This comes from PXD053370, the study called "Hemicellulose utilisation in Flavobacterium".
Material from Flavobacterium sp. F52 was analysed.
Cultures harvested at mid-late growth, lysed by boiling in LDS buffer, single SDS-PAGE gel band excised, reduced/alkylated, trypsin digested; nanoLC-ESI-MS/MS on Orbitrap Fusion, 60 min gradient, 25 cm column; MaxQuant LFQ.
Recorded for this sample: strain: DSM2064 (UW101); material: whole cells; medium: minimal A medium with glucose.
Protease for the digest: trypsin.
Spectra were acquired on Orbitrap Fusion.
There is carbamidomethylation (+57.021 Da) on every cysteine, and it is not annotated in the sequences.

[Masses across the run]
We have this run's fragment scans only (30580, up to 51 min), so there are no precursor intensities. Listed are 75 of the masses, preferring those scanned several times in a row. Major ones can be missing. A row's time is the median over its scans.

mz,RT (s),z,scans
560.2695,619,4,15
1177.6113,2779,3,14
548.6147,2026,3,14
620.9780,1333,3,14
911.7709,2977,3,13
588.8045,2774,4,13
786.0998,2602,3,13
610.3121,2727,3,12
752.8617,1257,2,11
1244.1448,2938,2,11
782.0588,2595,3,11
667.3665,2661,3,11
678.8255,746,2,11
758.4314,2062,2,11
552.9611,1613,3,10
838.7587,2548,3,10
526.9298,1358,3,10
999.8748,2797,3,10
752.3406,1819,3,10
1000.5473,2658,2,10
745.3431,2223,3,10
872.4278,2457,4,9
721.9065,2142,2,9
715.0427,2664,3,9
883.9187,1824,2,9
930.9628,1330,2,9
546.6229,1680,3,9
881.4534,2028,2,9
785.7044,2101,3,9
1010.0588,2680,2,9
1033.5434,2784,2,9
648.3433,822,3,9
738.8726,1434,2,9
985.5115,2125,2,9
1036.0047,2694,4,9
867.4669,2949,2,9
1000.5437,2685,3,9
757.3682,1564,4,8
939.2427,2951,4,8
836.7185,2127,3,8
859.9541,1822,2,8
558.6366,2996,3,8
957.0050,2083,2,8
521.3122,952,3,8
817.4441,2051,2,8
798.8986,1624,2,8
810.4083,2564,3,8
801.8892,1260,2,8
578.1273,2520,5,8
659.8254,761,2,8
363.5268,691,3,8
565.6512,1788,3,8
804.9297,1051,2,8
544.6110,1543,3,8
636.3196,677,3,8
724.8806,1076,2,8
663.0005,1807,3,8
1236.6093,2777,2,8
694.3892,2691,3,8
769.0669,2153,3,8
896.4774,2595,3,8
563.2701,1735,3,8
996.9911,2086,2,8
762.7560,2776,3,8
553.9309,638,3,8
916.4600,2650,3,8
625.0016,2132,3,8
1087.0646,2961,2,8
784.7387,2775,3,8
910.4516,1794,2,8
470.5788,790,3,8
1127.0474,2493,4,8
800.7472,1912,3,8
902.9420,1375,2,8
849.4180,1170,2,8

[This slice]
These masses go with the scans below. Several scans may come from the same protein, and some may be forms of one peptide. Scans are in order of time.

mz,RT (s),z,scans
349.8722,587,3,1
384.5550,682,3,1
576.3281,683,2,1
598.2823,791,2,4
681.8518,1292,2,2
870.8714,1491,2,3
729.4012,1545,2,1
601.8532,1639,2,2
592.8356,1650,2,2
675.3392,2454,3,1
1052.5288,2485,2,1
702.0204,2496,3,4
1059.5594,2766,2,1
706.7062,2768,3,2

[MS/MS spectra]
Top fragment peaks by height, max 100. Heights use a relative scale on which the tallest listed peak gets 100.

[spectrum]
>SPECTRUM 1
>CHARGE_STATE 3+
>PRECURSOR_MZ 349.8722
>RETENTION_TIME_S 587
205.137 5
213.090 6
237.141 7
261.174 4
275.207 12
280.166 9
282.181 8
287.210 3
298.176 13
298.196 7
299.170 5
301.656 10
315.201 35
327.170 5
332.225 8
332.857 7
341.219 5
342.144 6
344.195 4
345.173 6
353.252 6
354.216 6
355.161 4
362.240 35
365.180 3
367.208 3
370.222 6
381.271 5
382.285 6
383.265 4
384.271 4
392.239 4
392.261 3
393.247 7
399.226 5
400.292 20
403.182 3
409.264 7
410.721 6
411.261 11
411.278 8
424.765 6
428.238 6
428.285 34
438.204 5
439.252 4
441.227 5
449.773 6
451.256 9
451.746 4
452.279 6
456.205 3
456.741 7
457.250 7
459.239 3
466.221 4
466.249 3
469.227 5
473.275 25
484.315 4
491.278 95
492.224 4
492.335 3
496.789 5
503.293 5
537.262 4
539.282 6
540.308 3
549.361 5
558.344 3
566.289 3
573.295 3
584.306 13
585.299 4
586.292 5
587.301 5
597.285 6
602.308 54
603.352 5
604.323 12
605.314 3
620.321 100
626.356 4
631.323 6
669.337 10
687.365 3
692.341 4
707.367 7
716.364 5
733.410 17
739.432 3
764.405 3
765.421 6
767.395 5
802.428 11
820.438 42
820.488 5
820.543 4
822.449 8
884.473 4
Candidate: KVSIEESKK
Confidence: 99%
From: Histone H1-like protein Hc1 (BB050_03243, A0A1G5JY70, Flavobacterium anhuiense)
Ions assigned:
275.207,y2
362.240,y3
491.278,y4
620.321,y5
733.410,y6
367.208,y6 2+
820.438,y7
410.721,y7 2+
315.201,b3
428.285,b4
451.256,b8 2+
473.275,y4-H2O
237.141,y4-H2O 2+
602.308,y5-H2O
301.656,y5-H2O 2+
802.428,y7-H2O
451.746,y8-NH3 2+
298.176,b3-NH3
411.261,b4-NH3
540.308,b5-NH3
669.337,b6-NH3
884.473,b8-NH3
287.210,a3
400.292,a4
344.195,p-NH3 3+
345.173,ESK internal

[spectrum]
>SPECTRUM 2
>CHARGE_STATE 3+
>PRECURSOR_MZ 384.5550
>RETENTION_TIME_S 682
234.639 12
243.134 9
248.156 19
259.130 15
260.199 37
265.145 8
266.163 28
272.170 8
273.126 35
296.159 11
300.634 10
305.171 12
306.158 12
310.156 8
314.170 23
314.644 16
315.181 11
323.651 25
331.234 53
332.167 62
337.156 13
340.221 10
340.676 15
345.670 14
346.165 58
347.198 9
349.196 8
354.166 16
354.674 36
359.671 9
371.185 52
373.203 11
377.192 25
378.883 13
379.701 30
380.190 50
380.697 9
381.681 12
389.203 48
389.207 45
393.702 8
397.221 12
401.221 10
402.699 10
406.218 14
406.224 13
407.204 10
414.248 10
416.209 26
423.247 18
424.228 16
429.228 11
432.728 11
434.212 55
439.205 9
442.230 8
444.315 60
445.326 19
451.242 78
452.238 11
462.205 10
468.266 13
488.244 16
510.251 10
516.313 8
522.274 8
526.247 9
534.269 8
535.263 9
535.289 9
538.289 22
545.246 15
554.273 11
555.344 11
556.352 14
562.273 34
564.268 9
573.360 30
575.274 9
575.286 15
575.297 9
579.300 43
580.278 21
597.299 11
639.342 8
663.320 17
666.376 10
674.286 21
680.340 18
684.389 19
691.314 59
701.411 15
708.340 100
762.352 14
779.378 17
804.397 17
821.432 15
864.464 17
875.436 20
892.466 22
Candidate: HKGQQEIALK
Confidence: 99%
Ions assigned:
260.199,y2
331.234,y3
444.315,y4
573.360,y5
701.411,y6
266.163,b2
451.242,b4
579.300,b5
708.340,b6
354.674,b6 2+
821.432,b7
892.466,b8
555.344,y5-H2O
684.389,y6-NH3
305.171,b3-H2O
306.158,b3-NH3
434.212,b4-NH3
562.273,b5-NH3
691.314,b6-NH3
345.670,b6-H2O 2+
346.165,b6-NH3 2+
804.397,b7-NH3
402.699,b7-NH3 2+
875.436,b8-NH3
423.247,a4
864.464,a8
378.883,p-NH3 3+
243.134,EI internal
296.159,EIA-H2O internal
314.170,EIA internal
442.230,QEIA internal

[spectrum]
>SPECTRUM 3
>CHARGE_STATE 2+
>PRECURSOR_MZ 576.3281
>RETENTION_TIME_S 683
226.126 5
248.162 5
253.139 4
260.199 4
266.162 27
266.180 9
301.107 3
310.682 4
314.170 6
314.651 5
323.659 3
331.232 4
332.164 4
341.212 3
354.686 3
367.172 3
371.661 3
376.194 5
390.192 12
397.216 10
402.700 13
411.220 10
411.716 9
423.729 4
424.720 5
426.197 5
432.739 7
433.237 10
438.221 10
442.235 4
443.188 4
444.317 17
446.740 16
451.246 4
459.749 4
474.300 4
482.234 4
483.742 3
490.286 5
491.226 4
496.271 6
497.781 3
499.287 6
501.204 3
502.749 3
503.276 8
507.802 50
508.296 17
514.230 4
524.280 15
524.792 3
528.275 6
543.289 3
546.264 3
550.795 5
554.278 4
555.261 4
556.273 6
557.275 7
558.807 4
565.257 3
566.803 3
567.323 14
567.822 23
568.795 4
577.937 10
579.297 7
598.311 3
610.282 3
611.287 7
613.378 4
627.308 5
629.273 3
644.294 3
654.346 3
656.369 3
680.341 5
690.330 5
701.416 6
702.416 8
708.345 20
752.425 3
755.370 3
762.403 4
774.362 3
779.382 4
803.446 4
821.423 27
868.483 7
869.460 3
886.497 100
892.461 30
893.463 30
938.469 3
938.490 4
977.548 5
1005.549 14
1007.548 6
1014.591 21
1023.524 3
Same neutral mass as scan 2, in a different charge state and at about the same time. Recurring here: that scan's b5, b6, b7, b8, y2, y3, y4 and y6.
Candidate: HKGQQEIALK
Confidence: 99%
Ions assigned:
260.199,y2
331.232,y3
444.317,y4
701.416,y6
886.497,y8
1014.591,y9
507.802,y9 2+
266.162,b2
451.246,b4
579.297,b5
708.345,b6
821.423,b7
411.220,b7 2+
892.461,b8
446.740,b8 2+
1005.549,b9
503.276,b9 2+
868.483,y8-H2O
869.460,y8-NH3
499.287,y9-NH3 2+
433.237,b4-H2O
690.330,b6-H2O
402.700,b7-NH3 2+
438.221,b8-NH3 2+
680.341,a6
977.548,a9
567.323,p-H2O 2+
567.822,p-NH3 2+
314.170,EIA internal
443.188,GQQE internal
893.463,b8 isotope

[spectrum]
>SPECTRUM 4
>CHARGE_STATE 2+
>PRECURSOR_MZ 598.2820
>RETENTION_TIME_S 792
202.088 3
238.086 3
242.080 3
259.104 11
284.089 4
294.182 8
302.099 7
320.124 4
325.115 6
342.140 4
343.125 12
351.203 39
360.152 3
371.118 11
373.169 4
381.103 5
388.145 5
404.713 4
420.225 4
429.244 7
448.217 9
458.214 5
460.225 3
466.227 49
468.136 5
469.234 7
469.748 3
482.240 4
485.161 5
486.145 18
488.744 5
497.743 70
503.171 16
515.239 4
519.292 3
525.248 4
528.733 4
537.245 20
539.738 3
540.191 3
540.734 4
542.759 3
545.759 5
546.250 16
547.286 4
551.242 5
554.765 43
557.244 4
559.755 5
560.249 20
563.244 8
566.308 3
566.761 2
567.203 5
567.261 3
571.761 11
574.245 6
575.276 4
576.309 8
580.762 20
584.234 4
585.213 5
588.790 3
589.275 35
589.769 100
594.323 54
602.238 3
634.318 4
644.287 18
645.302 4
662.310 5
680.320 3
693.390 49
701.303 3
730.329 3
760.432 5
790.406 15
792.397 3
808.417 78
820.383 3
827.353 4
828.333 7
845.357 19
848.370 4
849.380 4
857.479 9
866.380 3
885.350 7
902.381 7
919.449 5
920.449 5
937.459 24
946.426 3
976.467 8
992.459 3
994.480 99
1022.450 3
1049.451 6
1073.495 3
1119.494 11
Candidate: SNGEDVKDGFK
Confidence: 99%
Ions assigned:
294.182,y2
351.203,y3
466.227,y4
594.323,y5
693.390,y6
808.417,y7
404.713,y7 2+
937.459,y8
469.234,y8 2+
994.480,y9
497.743,y9 2+
554.765,y10 2+
259.104,b3
388.145,b4
503.171,b5
602.238,b6
730.329,b7
845.357,b8
902.381,b9
1049.451,b10
448.217,y4-H2O
576.309,y5-H2O
790.406,y7-H2O
919.449,y8-H2O
460.225,y8-H2O 2+
976.467,y9-H2O
545.759,y10-H2O 2+
546.250,y10-NH3 2+
371.118,b4-NH3
485.161,b5-H2O
486.145,b5-NH3
584.234,b6-H2O
585.213,b6-NH3
827.353,b8-H2O
828.333,b8-NH3
885.350,b9-NH3
360.152,a4
574.245,a6
589.275,p-H2O 2+
589.769,p-NH3 2+
302.099,GED internal
320.124,DGF internal
920.449,y8-H2O isotope

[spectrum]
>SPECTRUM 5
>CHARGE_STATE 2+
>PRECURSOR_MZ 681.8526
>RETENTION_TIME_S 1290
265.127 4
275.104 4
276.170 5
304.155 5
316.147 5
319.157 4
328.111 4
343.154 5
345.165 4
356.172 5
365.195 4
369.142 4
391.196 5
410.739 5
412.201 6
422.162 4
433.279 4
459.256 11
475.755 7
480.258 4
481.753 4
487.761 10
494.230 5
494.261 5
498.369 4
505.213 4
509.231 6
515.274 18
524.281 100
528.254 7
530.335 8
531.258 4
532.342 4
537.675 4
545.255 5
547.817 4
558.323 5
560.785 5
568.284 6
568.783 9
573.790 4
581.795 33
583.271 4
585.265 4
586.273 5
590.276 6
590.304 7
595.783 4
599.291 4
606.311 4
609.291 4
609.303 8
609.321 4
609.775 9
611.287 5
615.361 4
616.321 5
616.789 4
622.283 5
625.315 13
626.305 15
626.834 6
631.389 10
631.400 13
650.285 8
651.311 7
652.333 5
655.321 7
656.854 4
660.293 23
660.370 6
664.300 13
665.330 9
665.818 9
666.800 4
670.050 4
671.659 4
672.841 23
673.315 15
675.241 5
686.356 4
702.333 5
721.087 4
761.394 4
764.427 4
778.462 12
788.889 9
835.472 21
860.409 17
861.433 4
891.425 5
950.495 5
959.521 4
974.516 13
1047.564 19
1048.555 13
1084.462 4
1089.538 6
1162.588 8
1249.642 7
Candidate: ISDPDGFTNLRK
Confidence: 99%
Ions assigned:
530.335,y4
631.389,y5
778.462,y6
835.472,y7
950.495,y8
475.755,y8 2+
1047.564,y9
524.281,y9 2+
1162.588,y10
581.795,y10 2+
1249.642,y11
625.315,y11 2+
316.147,b3
515.274,y9-H2O 2+
616.789,y11-NH3 2+
672.841,p-H2O 2+
328.111,DPD internal

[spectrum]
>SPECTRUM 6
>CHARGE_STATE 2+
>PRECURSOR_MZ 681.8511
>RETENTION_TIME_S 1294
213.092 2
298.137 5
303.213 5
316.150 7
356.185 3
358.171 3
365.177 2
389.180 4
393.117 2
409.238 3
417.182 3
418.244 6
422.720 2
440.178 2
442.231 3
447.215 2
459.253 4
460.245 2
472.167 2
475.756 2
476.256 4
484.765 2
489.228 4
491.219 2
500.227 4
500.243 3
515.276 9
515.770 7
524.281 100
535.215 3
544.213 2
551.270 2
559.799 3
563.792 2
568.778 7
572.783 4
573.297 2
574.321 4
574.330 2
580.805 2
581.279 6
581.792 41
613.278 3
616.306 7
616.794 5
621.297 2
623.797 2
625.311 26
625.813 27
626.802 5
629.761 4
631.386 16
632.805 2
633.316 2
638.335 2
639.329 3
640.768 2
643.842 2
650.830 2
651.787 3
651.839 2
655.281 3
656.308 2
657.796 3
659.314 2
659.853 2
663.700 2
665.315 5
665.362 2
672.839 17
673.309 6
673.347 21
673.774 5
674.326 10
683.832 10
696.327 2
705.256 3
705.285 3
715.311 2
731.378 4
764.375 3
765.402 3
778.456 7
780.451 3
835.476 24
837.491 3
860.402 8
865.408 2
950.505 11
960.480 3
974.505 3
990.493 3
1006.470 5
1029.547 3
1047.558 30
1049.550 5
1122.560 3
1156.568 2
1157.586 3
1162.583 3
The same precursor as scan 5 and at about the same time. The peaks in common include scan 5's y7, y8, y8 2+, y9, y9 2+, y10, y10 2+ and y11 2+.
Candidate: ISDPDGFTNLRK
Confidence: 99%
Ions assigned:
303.213,y2
631.386,y5
778.456,y6
835.476,y7
418.244,y7 2+
950.505,y8
475.756,y8 2+
1047.558,y9
524.281,y9 2+
1162.583,y10
581.792,y10 2+
625.311,y11 2+
316.150,b3
409.238,y7-H2O 2+
1029.547,y9-H2O
515.276,y9-H2O 2+
515.770,y9-NH3 2+
616.306,y11-H2O 2+
616.794,y11-NH3 2+
298.137,b3-H2O
625.813,y11 2+ isotope

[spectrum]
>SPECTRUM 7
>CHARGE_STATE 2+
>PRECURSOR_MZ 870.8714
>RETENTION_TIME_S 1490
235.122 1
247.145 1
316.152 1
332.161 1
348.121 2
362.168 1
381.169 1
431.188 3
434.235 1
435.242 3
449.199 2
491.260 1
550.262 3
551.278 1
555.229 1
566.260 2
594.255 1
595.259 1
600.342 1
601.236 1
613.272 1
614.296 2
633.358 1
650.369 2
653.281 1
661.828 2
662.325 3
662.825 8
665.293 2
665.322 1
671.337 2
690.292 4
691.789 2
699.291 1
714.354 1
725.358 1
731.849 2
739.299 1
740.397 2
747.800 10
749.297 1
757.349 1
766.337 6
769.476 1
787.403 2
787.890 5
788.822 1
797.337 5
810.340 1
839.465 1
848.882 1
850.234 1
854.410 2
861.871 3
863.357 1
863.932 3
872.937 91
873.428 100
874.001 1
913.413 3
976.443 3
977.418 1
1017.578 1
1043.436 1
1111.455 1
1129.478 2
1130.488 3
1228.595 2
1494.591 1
Candidate: FVDSYSEFTDDKCK
Confidence: 99%
Ions assigned:
435.242,y3
550.262,y4
665.293,y5
766.337,y6
913.413,y7
1129.478,y9
690.292,y11 2+
1494.591,y12
747.800,y12 2+
797.337,y13 2+
247.145,b2
362.168,b3
449.199,b4
699.291,b6
1111.455,y9-H2O
739.299,y12-NH3 2+
431.188,b4-H2O
594.255,b5-H2O
810.340,b7-H2O
788.822,b13-H2O 2+
861.871,p-H2O 2+

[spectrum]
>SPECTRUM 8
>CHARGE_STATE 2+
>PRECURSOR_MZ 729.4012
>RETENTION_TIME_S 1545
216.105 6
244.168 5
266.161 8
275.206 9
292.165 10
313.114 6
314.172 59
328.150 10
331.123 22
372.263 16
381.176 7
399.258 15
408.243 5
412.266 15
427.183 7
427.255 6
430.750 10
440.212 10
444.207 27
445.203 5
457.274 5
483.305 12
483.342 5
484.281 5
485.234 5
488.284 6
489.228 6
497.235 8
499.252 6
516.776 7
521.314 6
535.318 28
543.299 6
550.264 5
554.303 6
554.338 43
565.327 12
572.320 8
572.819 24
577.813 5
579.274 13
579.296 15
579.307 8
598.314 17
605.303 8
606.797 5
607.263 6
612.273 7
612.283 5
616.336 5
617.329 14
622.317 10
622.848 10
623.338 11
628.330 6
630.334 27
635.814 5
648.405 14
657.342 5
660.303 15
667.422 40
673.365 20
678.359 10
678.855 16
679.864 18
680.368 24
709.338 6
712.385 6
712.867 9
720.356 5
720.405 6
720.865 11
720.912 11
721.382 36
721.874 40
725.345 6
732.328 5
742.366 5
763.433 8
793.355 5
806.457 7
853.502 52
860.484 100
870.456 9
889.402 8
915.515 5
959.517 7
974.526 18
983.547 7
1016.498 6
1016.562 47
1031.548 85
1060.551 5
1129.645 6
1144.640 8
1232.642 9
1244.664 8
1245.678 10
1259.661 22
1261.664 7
Candidate: VVDIGNPDIYKPK
Confidence: 99%
Ions assigned:
244.168,y2
372.263,y3
535.318,y4
648.405,y5
763.433,y6
860.484,y7
430.750,y7 2+
974.526,y8
1031.548,y9
1144.640,y10
572.819,y10 2+
1259.661,y11
630.334,y11 2+
679.864,y12 2+
314.172,b3
427.255,b4
484.281,b5
598.314,b6
678.359,b7-NH3
399.258,a4
720.405,p-H2O 2+
440.212,NPDI internal
617.329,PDIYK internal
680.368,y12 2+ isotope
720.912,p-H2O 2+ isotope
Probably co-isolated: NTDLYWLAAHKK/2 at m/z 730.38, with y2 275.206, b3 331.123, y3 412.266, b4 444.207, y4 483.305, y5 554.338, y6 667.422, b6 793.355, y7 853.502, y8 1016.562, y9 1129.645

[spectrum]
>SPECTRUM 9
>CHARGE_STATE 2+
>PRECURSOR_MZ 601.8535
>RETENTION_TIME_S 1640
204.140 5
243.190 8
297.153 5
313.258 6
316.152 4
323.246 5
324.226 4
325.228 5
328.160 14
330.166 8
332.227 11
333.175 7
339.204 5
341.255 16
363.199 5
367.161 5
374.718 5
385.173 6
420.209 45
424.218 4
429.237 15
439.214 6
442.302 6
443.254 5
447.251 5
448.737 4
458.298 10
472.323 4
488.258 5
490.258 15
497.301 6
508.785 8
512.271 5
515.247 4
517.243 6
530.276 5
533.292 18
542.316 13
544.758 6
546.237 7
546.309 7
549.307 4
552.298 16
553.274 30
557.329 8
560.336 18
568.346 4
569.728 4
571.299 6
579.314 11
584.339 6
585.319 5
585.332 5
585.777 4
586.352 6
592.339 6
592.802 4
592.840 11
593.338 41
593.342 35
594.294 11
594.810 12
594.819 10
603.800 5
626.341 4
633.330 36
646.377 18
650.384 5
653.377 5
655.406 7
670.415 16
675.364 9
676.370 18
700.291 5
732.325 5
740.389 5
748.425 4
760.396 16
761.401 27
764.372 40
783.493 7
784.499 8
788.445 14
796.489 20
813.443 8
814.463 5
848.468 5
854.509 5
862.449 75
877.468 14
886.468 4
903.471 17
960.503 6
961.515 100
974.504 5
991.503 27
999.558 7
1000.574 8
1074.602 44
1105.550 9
Candidate: KLVTDLLSEGK
Confidence: 70%
Next best: KIVTDLLSEGK - 30%
From: Thioredoxin (NU08_1582, A0A444W0G9, Flavobacterium anhuiense)
Ions assigned (best match):
333.175,y3
420.209,y4
533.292,y5
646.377,y6
761.401,y7
862.449,y8
961.515,y9
1074.602,y10
341.255,b3
442.302,b4
557.329,b5
670.415,b6
783.493,b7
999.558,b9
316.152,y3-NH3
323.246,b3-H2O
324.226,b3-NH3
653.377,b6-NH3
313.258,a3
592.840,p-H2O 2+
593.338,p-NH3 2+
330.166,TDL internal

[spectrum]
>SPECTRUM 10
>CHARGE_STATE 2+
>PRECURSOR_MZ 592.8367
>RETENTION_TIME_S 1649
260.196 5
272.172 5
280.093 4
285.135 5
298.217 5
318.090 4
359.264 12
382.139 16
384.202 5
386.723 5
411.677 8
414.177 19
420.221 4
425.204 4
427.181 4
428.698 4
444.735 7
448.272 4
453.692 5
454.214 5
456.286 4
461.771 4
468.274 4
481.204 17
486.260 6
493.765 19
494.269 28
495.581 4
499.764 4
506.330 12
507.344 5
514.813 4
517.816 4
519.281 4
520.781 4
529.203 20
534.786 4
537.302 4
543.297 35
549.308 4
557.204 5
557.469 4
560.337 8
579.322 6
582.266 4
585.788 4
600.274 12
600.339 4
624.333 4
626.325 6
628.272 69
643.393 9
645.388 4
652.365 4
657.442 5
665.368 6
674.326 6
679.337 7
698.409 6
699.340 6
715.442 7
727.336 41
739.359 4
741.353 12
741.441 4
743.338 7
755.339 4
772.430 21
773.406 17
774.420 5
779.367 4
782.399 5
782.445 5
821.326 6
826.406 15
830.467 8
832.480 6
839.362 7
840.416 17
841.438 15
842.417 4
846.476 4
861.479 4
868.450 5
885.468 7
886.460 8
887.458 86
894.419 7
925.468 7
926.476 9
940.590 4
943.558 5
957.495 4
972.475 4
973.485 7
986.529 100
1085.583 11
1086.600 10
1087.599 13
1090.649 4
Candidate: VVVDEHFVLK
Confidence: 99%
Ions assigned:
260.196,y2
359.264,y3
506.330,y4
643.393,y5
772.430,y6
386.723,y6 2+
887.458,y7
986.529,y8
493.765,y8 2+
1085.583,y9
543.297,y9 2+
298.217,b3
679.337,b6
826.406,b7
925.468,b8
534.786,y9-NH3 2+
384.202,HFV internal
414.177,EHF internal
481.204,VDEH internal
529.203,DEHF internal

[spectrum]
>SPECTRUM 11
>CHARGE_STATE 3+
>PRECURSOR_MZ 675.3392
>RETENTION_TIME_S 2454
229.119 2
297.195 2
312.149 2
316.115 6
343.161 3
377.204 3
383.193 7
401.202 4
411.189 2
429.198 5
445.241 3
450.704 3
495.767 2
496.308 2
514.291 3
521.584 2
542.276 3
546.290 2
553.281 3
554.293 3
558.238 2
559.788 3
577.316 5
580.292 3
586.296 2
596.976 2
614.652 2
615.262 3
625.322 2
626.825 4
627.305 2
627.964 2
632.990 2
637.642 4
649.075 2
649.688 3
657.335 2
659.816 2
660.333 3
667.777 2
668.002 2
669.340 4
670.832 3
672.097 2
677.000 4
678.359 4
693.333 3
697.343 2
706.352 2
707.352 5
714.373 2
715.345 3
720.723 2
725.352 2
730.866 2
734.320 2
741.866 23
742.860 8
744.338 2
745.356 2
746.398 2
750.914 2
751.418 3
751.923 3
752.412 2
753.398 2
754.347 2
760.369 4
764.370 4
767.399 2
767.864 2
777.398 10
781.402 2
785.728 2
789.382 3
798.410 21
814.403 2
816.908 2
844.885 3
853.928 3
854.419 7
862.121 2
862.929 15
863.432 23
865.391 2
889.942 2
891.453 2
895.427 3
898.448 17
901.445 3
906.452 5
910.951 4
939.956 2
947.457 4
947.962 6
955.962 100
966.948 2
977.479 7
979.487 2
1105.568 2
Candidate: IN(+0.98)AEIETFKAEAESLTEK
Confidence: 99%
From: Histone H1-like protein Hc1 (BB050_03243, A0A1G5JY70, Flavobacterium anhuiense)
Ions assigned:
377.204,y3
577.316,y5
706.352,y6
777.398,y7
906.452,y8
977.479,y9
1105.568,y10
553.281,y10 2+
626.825,y11 2+
741.866,y13 2+
798.410,y14 2+
862.929,y15 2+
898.448,y16 2+
955.962,y17 2+
637.642,y17 3+
229.119,b2
429.198,b4
542.276,b5
559.788,b10 2+
767.864,b14 2+
760.369,y7-NH3
853.928,y15-H2O 2+
854.419,y15-NH3 2+
889.942,y16-NH3 2+
947.457,y17-NH3 2+
411.189,b4-H2O
754.347,b7-H2O
715.345,b13-H2O 2+
401.202,a4
669.340,p-H2O 3+
316.115,N(+0.98)AE internal
863.432,y15 2+ isotope
947.962,y17-NH3 2+ isotope

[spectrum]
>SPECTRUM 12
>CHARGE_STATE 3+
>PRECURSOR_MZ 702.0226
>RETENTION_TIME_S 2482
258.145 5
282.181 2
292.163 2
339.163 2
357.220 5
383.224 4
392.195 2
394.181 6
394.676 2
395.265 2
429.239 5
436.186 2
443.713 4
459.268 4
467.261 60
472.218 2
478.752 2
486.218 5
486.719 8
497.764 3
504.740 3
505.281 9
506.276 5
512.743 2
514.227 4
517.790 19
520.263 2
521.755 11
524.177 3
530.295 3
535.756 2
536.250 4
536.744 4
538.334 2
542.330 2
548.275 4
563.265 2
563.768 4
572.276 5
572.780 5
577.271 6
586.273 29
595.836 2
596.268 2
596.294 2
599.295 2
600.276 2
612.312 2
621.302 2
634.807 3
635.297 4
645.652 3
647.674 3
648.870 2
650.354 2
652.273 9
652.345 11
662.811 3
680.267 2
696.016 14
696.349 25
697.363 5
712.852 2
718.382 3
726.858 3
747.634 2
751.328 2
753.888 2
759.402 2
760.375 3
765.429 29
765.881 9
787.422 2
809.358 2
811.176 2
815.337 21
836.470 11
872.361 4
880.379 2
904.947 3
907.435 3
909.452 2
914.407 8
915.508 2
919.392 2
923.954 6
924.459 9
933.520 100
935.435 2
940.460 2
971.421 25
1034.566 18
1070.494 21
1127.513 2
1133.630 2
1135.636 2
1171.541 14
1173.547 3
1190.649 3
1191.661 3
Candidate: YKGDGMYVGVTPALFINMK
Confidence: 99%
Ions assigned:
392.195,y3
505.281,y4
652.345,y5
765.429,y6
383.224,y6 2+
836.470,y7
933.520,y8
467.261,y8 2+
1034.566,y9
517.790,y9 2+
1133.630,y10
1190.649,y11
595.836,y11 2+
292.163,b2
652.273,b6
815.337,b7
914.407,b8
971.421,b9
486.218,b9 2+
1070.494,b10
535.756,b10 2+
1171.541,b11
586.273,b11 2+
634.807,b12 2+
726.858,b14 2+
718.382,y13-NH3 2+
577.271,b11-H2O 2+
904.947,b17-H2O 2+
696.016,p-H2O 3+
696.349,p-NH3 3+
258.145,GVT internal
282.181,PAL internal
394.181,MYV internal
542.330,PALFI internal
1191.661,y11 isotope

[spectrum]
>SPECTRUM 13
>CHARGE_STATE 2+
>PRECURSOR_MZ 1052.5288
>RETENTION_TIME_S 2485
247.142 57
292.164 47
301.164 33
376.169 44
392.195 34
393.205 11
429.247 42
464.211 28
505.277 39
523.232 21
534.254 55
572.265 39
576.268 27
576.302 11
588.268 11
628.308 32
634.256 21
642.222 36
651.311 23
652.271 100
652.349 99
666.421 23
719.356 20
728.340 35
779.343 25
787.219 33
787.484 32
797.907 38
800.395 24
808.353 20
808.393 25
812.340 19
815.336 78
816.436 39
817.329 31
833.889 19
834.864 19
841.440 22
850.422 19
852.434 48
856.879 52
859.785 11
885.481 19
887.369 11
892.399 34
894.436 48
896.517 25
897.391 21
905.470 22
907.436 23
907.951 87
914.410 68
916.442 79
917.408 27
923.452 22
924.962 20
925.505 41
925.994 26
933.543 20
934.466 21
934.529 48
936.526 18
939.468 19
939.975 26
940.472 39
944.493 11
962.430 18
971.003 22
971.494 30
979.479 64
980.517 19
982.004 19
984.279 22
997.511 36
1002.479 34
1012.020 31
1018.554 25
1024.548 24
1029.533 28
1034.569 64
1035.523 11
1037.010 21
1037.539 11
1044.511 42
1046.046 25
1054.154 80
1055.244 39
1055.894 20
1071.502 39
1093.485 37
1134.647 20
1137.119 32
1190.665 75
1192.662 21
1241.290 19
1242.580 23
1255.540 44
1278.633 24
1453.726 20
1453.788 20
The same neutral mass as scan 12, at another charge and at about the same time. Recurring here: scan 12's b6, b7, b8, y3, y4, y5, y9 and y11.
Candidate: YKGDGMYVGVTPALFINMK
Confidence: 98%
Ions assigned:
392.195,y3
505.277,y4
652.349,y5
1034.569,y9
1190.665,y11
971.003,y18 2+
292.164,b2
464.211,b4
652.271,b6
815.336,b7
914.410,b8
800.395,b15 2+
979.479,b18 2+
634.256,b6-H2O
897.391,b8-NH3
429.247,PALF internal

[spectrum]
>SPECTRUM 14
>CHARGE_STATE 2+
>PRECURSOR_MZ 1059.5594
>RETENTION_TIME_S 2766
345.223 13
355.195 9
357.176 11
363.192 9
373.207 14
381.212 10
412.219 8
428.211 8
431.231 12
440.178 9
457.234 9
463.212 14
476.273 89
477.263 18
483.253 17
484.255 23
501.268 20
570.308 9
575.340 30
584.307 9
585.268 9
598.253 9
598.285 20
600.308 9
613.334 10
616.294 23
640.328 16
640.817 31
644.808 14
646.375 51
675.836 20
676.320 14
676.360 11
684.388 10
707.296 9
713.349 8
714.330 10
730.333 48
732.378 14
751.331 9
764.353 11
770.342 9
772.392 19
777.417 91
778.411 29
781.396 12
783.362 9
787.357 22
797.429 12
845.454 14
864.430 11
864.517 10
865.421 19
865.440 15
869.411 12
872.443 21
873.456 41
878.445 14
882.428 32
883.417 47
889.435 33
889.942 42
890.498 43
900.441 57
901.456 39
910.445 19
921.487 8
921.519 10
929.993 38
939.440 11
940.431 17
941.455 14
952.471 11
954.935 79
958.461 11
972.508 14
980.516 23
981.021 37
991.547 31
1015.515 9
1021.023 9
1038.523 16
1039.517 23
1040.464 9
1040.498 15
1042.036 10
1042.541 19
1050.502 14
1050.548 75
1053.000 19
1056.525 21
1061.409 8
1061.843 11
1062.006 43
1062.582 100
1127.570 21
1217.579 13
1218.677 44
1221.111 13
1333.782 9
Candidate: GTTLGADNGLGVATIMAVLESK
Confidence: 99%
Ions assigned:
363.192,y3
476.273,y4
575.340,y5
646.375,y6
777.417,y7
890.498,y8
991.547,y9
1062.582,y10
1218.677,y12
873.456,y18 2+
929.993,y19 2+
980.516,y20 2+
373.207,b4
501.268,b6
616.294,b7
730.333,b8
787.357,b9
900.441,b10
1056.525,b12
1127.570,b13
921.487,y19-NH3 2+
355.195,b4-H2O
412.219,b5-H2O
483.253,b6-H2O
598.285,b7-H2O
770.342,b9-NH3
882.428,b10-H2O
883.417,b10-NH3
939.440,b11-H2O
940.431,b11-NH3
1038.523,b12-H2O
1039.517,b12-NH3
872.443,a10
1050.548,p-H2O 2+
357.176,LGAD internal
981.021,y20 2+ isotope

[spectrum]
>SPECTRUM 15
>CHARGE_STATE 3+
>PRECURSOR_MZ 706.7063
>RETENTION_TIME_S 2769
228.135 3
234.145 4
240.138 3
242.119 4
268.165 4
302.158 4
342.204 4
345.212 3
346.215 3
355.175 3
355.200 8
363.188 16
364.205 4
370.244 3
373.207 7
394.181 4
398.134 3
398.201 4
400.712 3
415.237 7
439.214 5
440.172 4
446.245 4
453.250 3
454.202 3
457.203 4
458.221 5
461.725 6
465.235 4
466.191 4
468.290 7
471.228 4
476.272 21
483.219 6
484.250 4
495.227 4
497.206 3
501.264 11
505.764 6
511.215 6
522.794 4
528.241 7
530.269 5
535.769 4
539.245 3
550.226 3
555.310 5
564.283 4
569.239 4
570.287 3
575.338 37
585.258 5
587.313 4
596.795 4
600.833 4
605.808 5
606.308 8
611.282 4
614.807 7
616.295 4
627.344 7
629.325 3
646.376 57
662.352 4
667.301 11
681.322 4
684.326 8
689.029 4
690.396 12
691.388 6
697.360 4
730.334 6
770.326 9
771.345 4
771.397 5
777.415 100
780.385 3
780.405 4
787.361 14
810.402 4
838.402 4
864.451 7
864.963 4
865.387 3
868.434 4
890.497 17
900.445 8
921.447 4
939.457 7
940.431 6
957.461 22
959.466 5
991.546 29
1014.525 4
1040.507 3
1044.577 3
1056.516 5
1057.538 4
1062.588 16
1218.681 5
The same neutral mass as scan 14, at another charge and at about the same time. Shared peaks include that scan's y4, y5, y6, y7, y8, y9, y10 and y12.
Candidate: GTTLGADNGLGVATIMAVLESK
Confidence: 99%
Ions assigned:
234.145,y2
363.188,y3
476.272,y4
575.338,y5
646.376,y6
777.415,y7
890.497,y8
991.546,y9
1062.588,y10
1218.681,y12
373.207,b4
501.264,b6
616.295,b7
730.334,b8
787.361,b9
900.445,b10
957.461,b11
1056.516,b12
1044.577,y10-H2O
522.794,y10-H2O 2+
600.833,y12-H2O 2+
864.451,y18-H2O 2+
355.200,b4-H2O
770.326,b9-NH3
939.457,b11-H2O
940.431,b11-NH3
345.212,a4
228.135,GLG internal
342.204,VLE internal
415.237,IMAV internal

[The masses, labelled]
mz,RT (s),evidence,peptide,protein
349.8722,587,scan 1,KVSIEESKK,Histone H1-like protein Hc1 (A0A1G5JY70)
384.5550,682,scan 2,HKGQQEIALK,-
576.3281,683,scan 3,HKGQQEIALK,-
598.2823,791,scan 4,SNGEDVKDGFK,-
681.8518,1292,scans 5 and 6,ISDPDGFTNLRK,-
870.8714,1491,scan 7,FVDSYSEFTDDKCK,-
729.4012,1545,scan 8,VVDIGNPDIYKPK,-
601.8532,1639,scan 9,KLVTDLLSEGK (I or L uncertain),Thioredoxin (A0A444W0G9)
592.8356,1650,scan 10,VVVDEHFVLK,-
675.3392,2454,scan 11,IN(+0.98)AEIETFKAEAESLTEK,Histone H1-like protein Hc1 (A0A1G5JY70)
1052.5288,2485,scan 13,YKGDGMYVGVTPALFINMK,-
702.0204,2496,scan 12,YKGDGMYVGVTPALFINMK,-
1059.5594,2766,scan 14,GTTLGADNGLGVATIMAVLESK,-
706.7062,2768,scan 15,GTTLGADNGLGVATIMAVLESK,-

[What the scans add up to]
- Scans 1 and 11: 2 peptides of Histone H1-like protein Hc1 (BB050_03243, A0A1G5JY70, Flavobacterium anhuiense). These scans cover residues 8-25 and 50-58 of its 58 residues.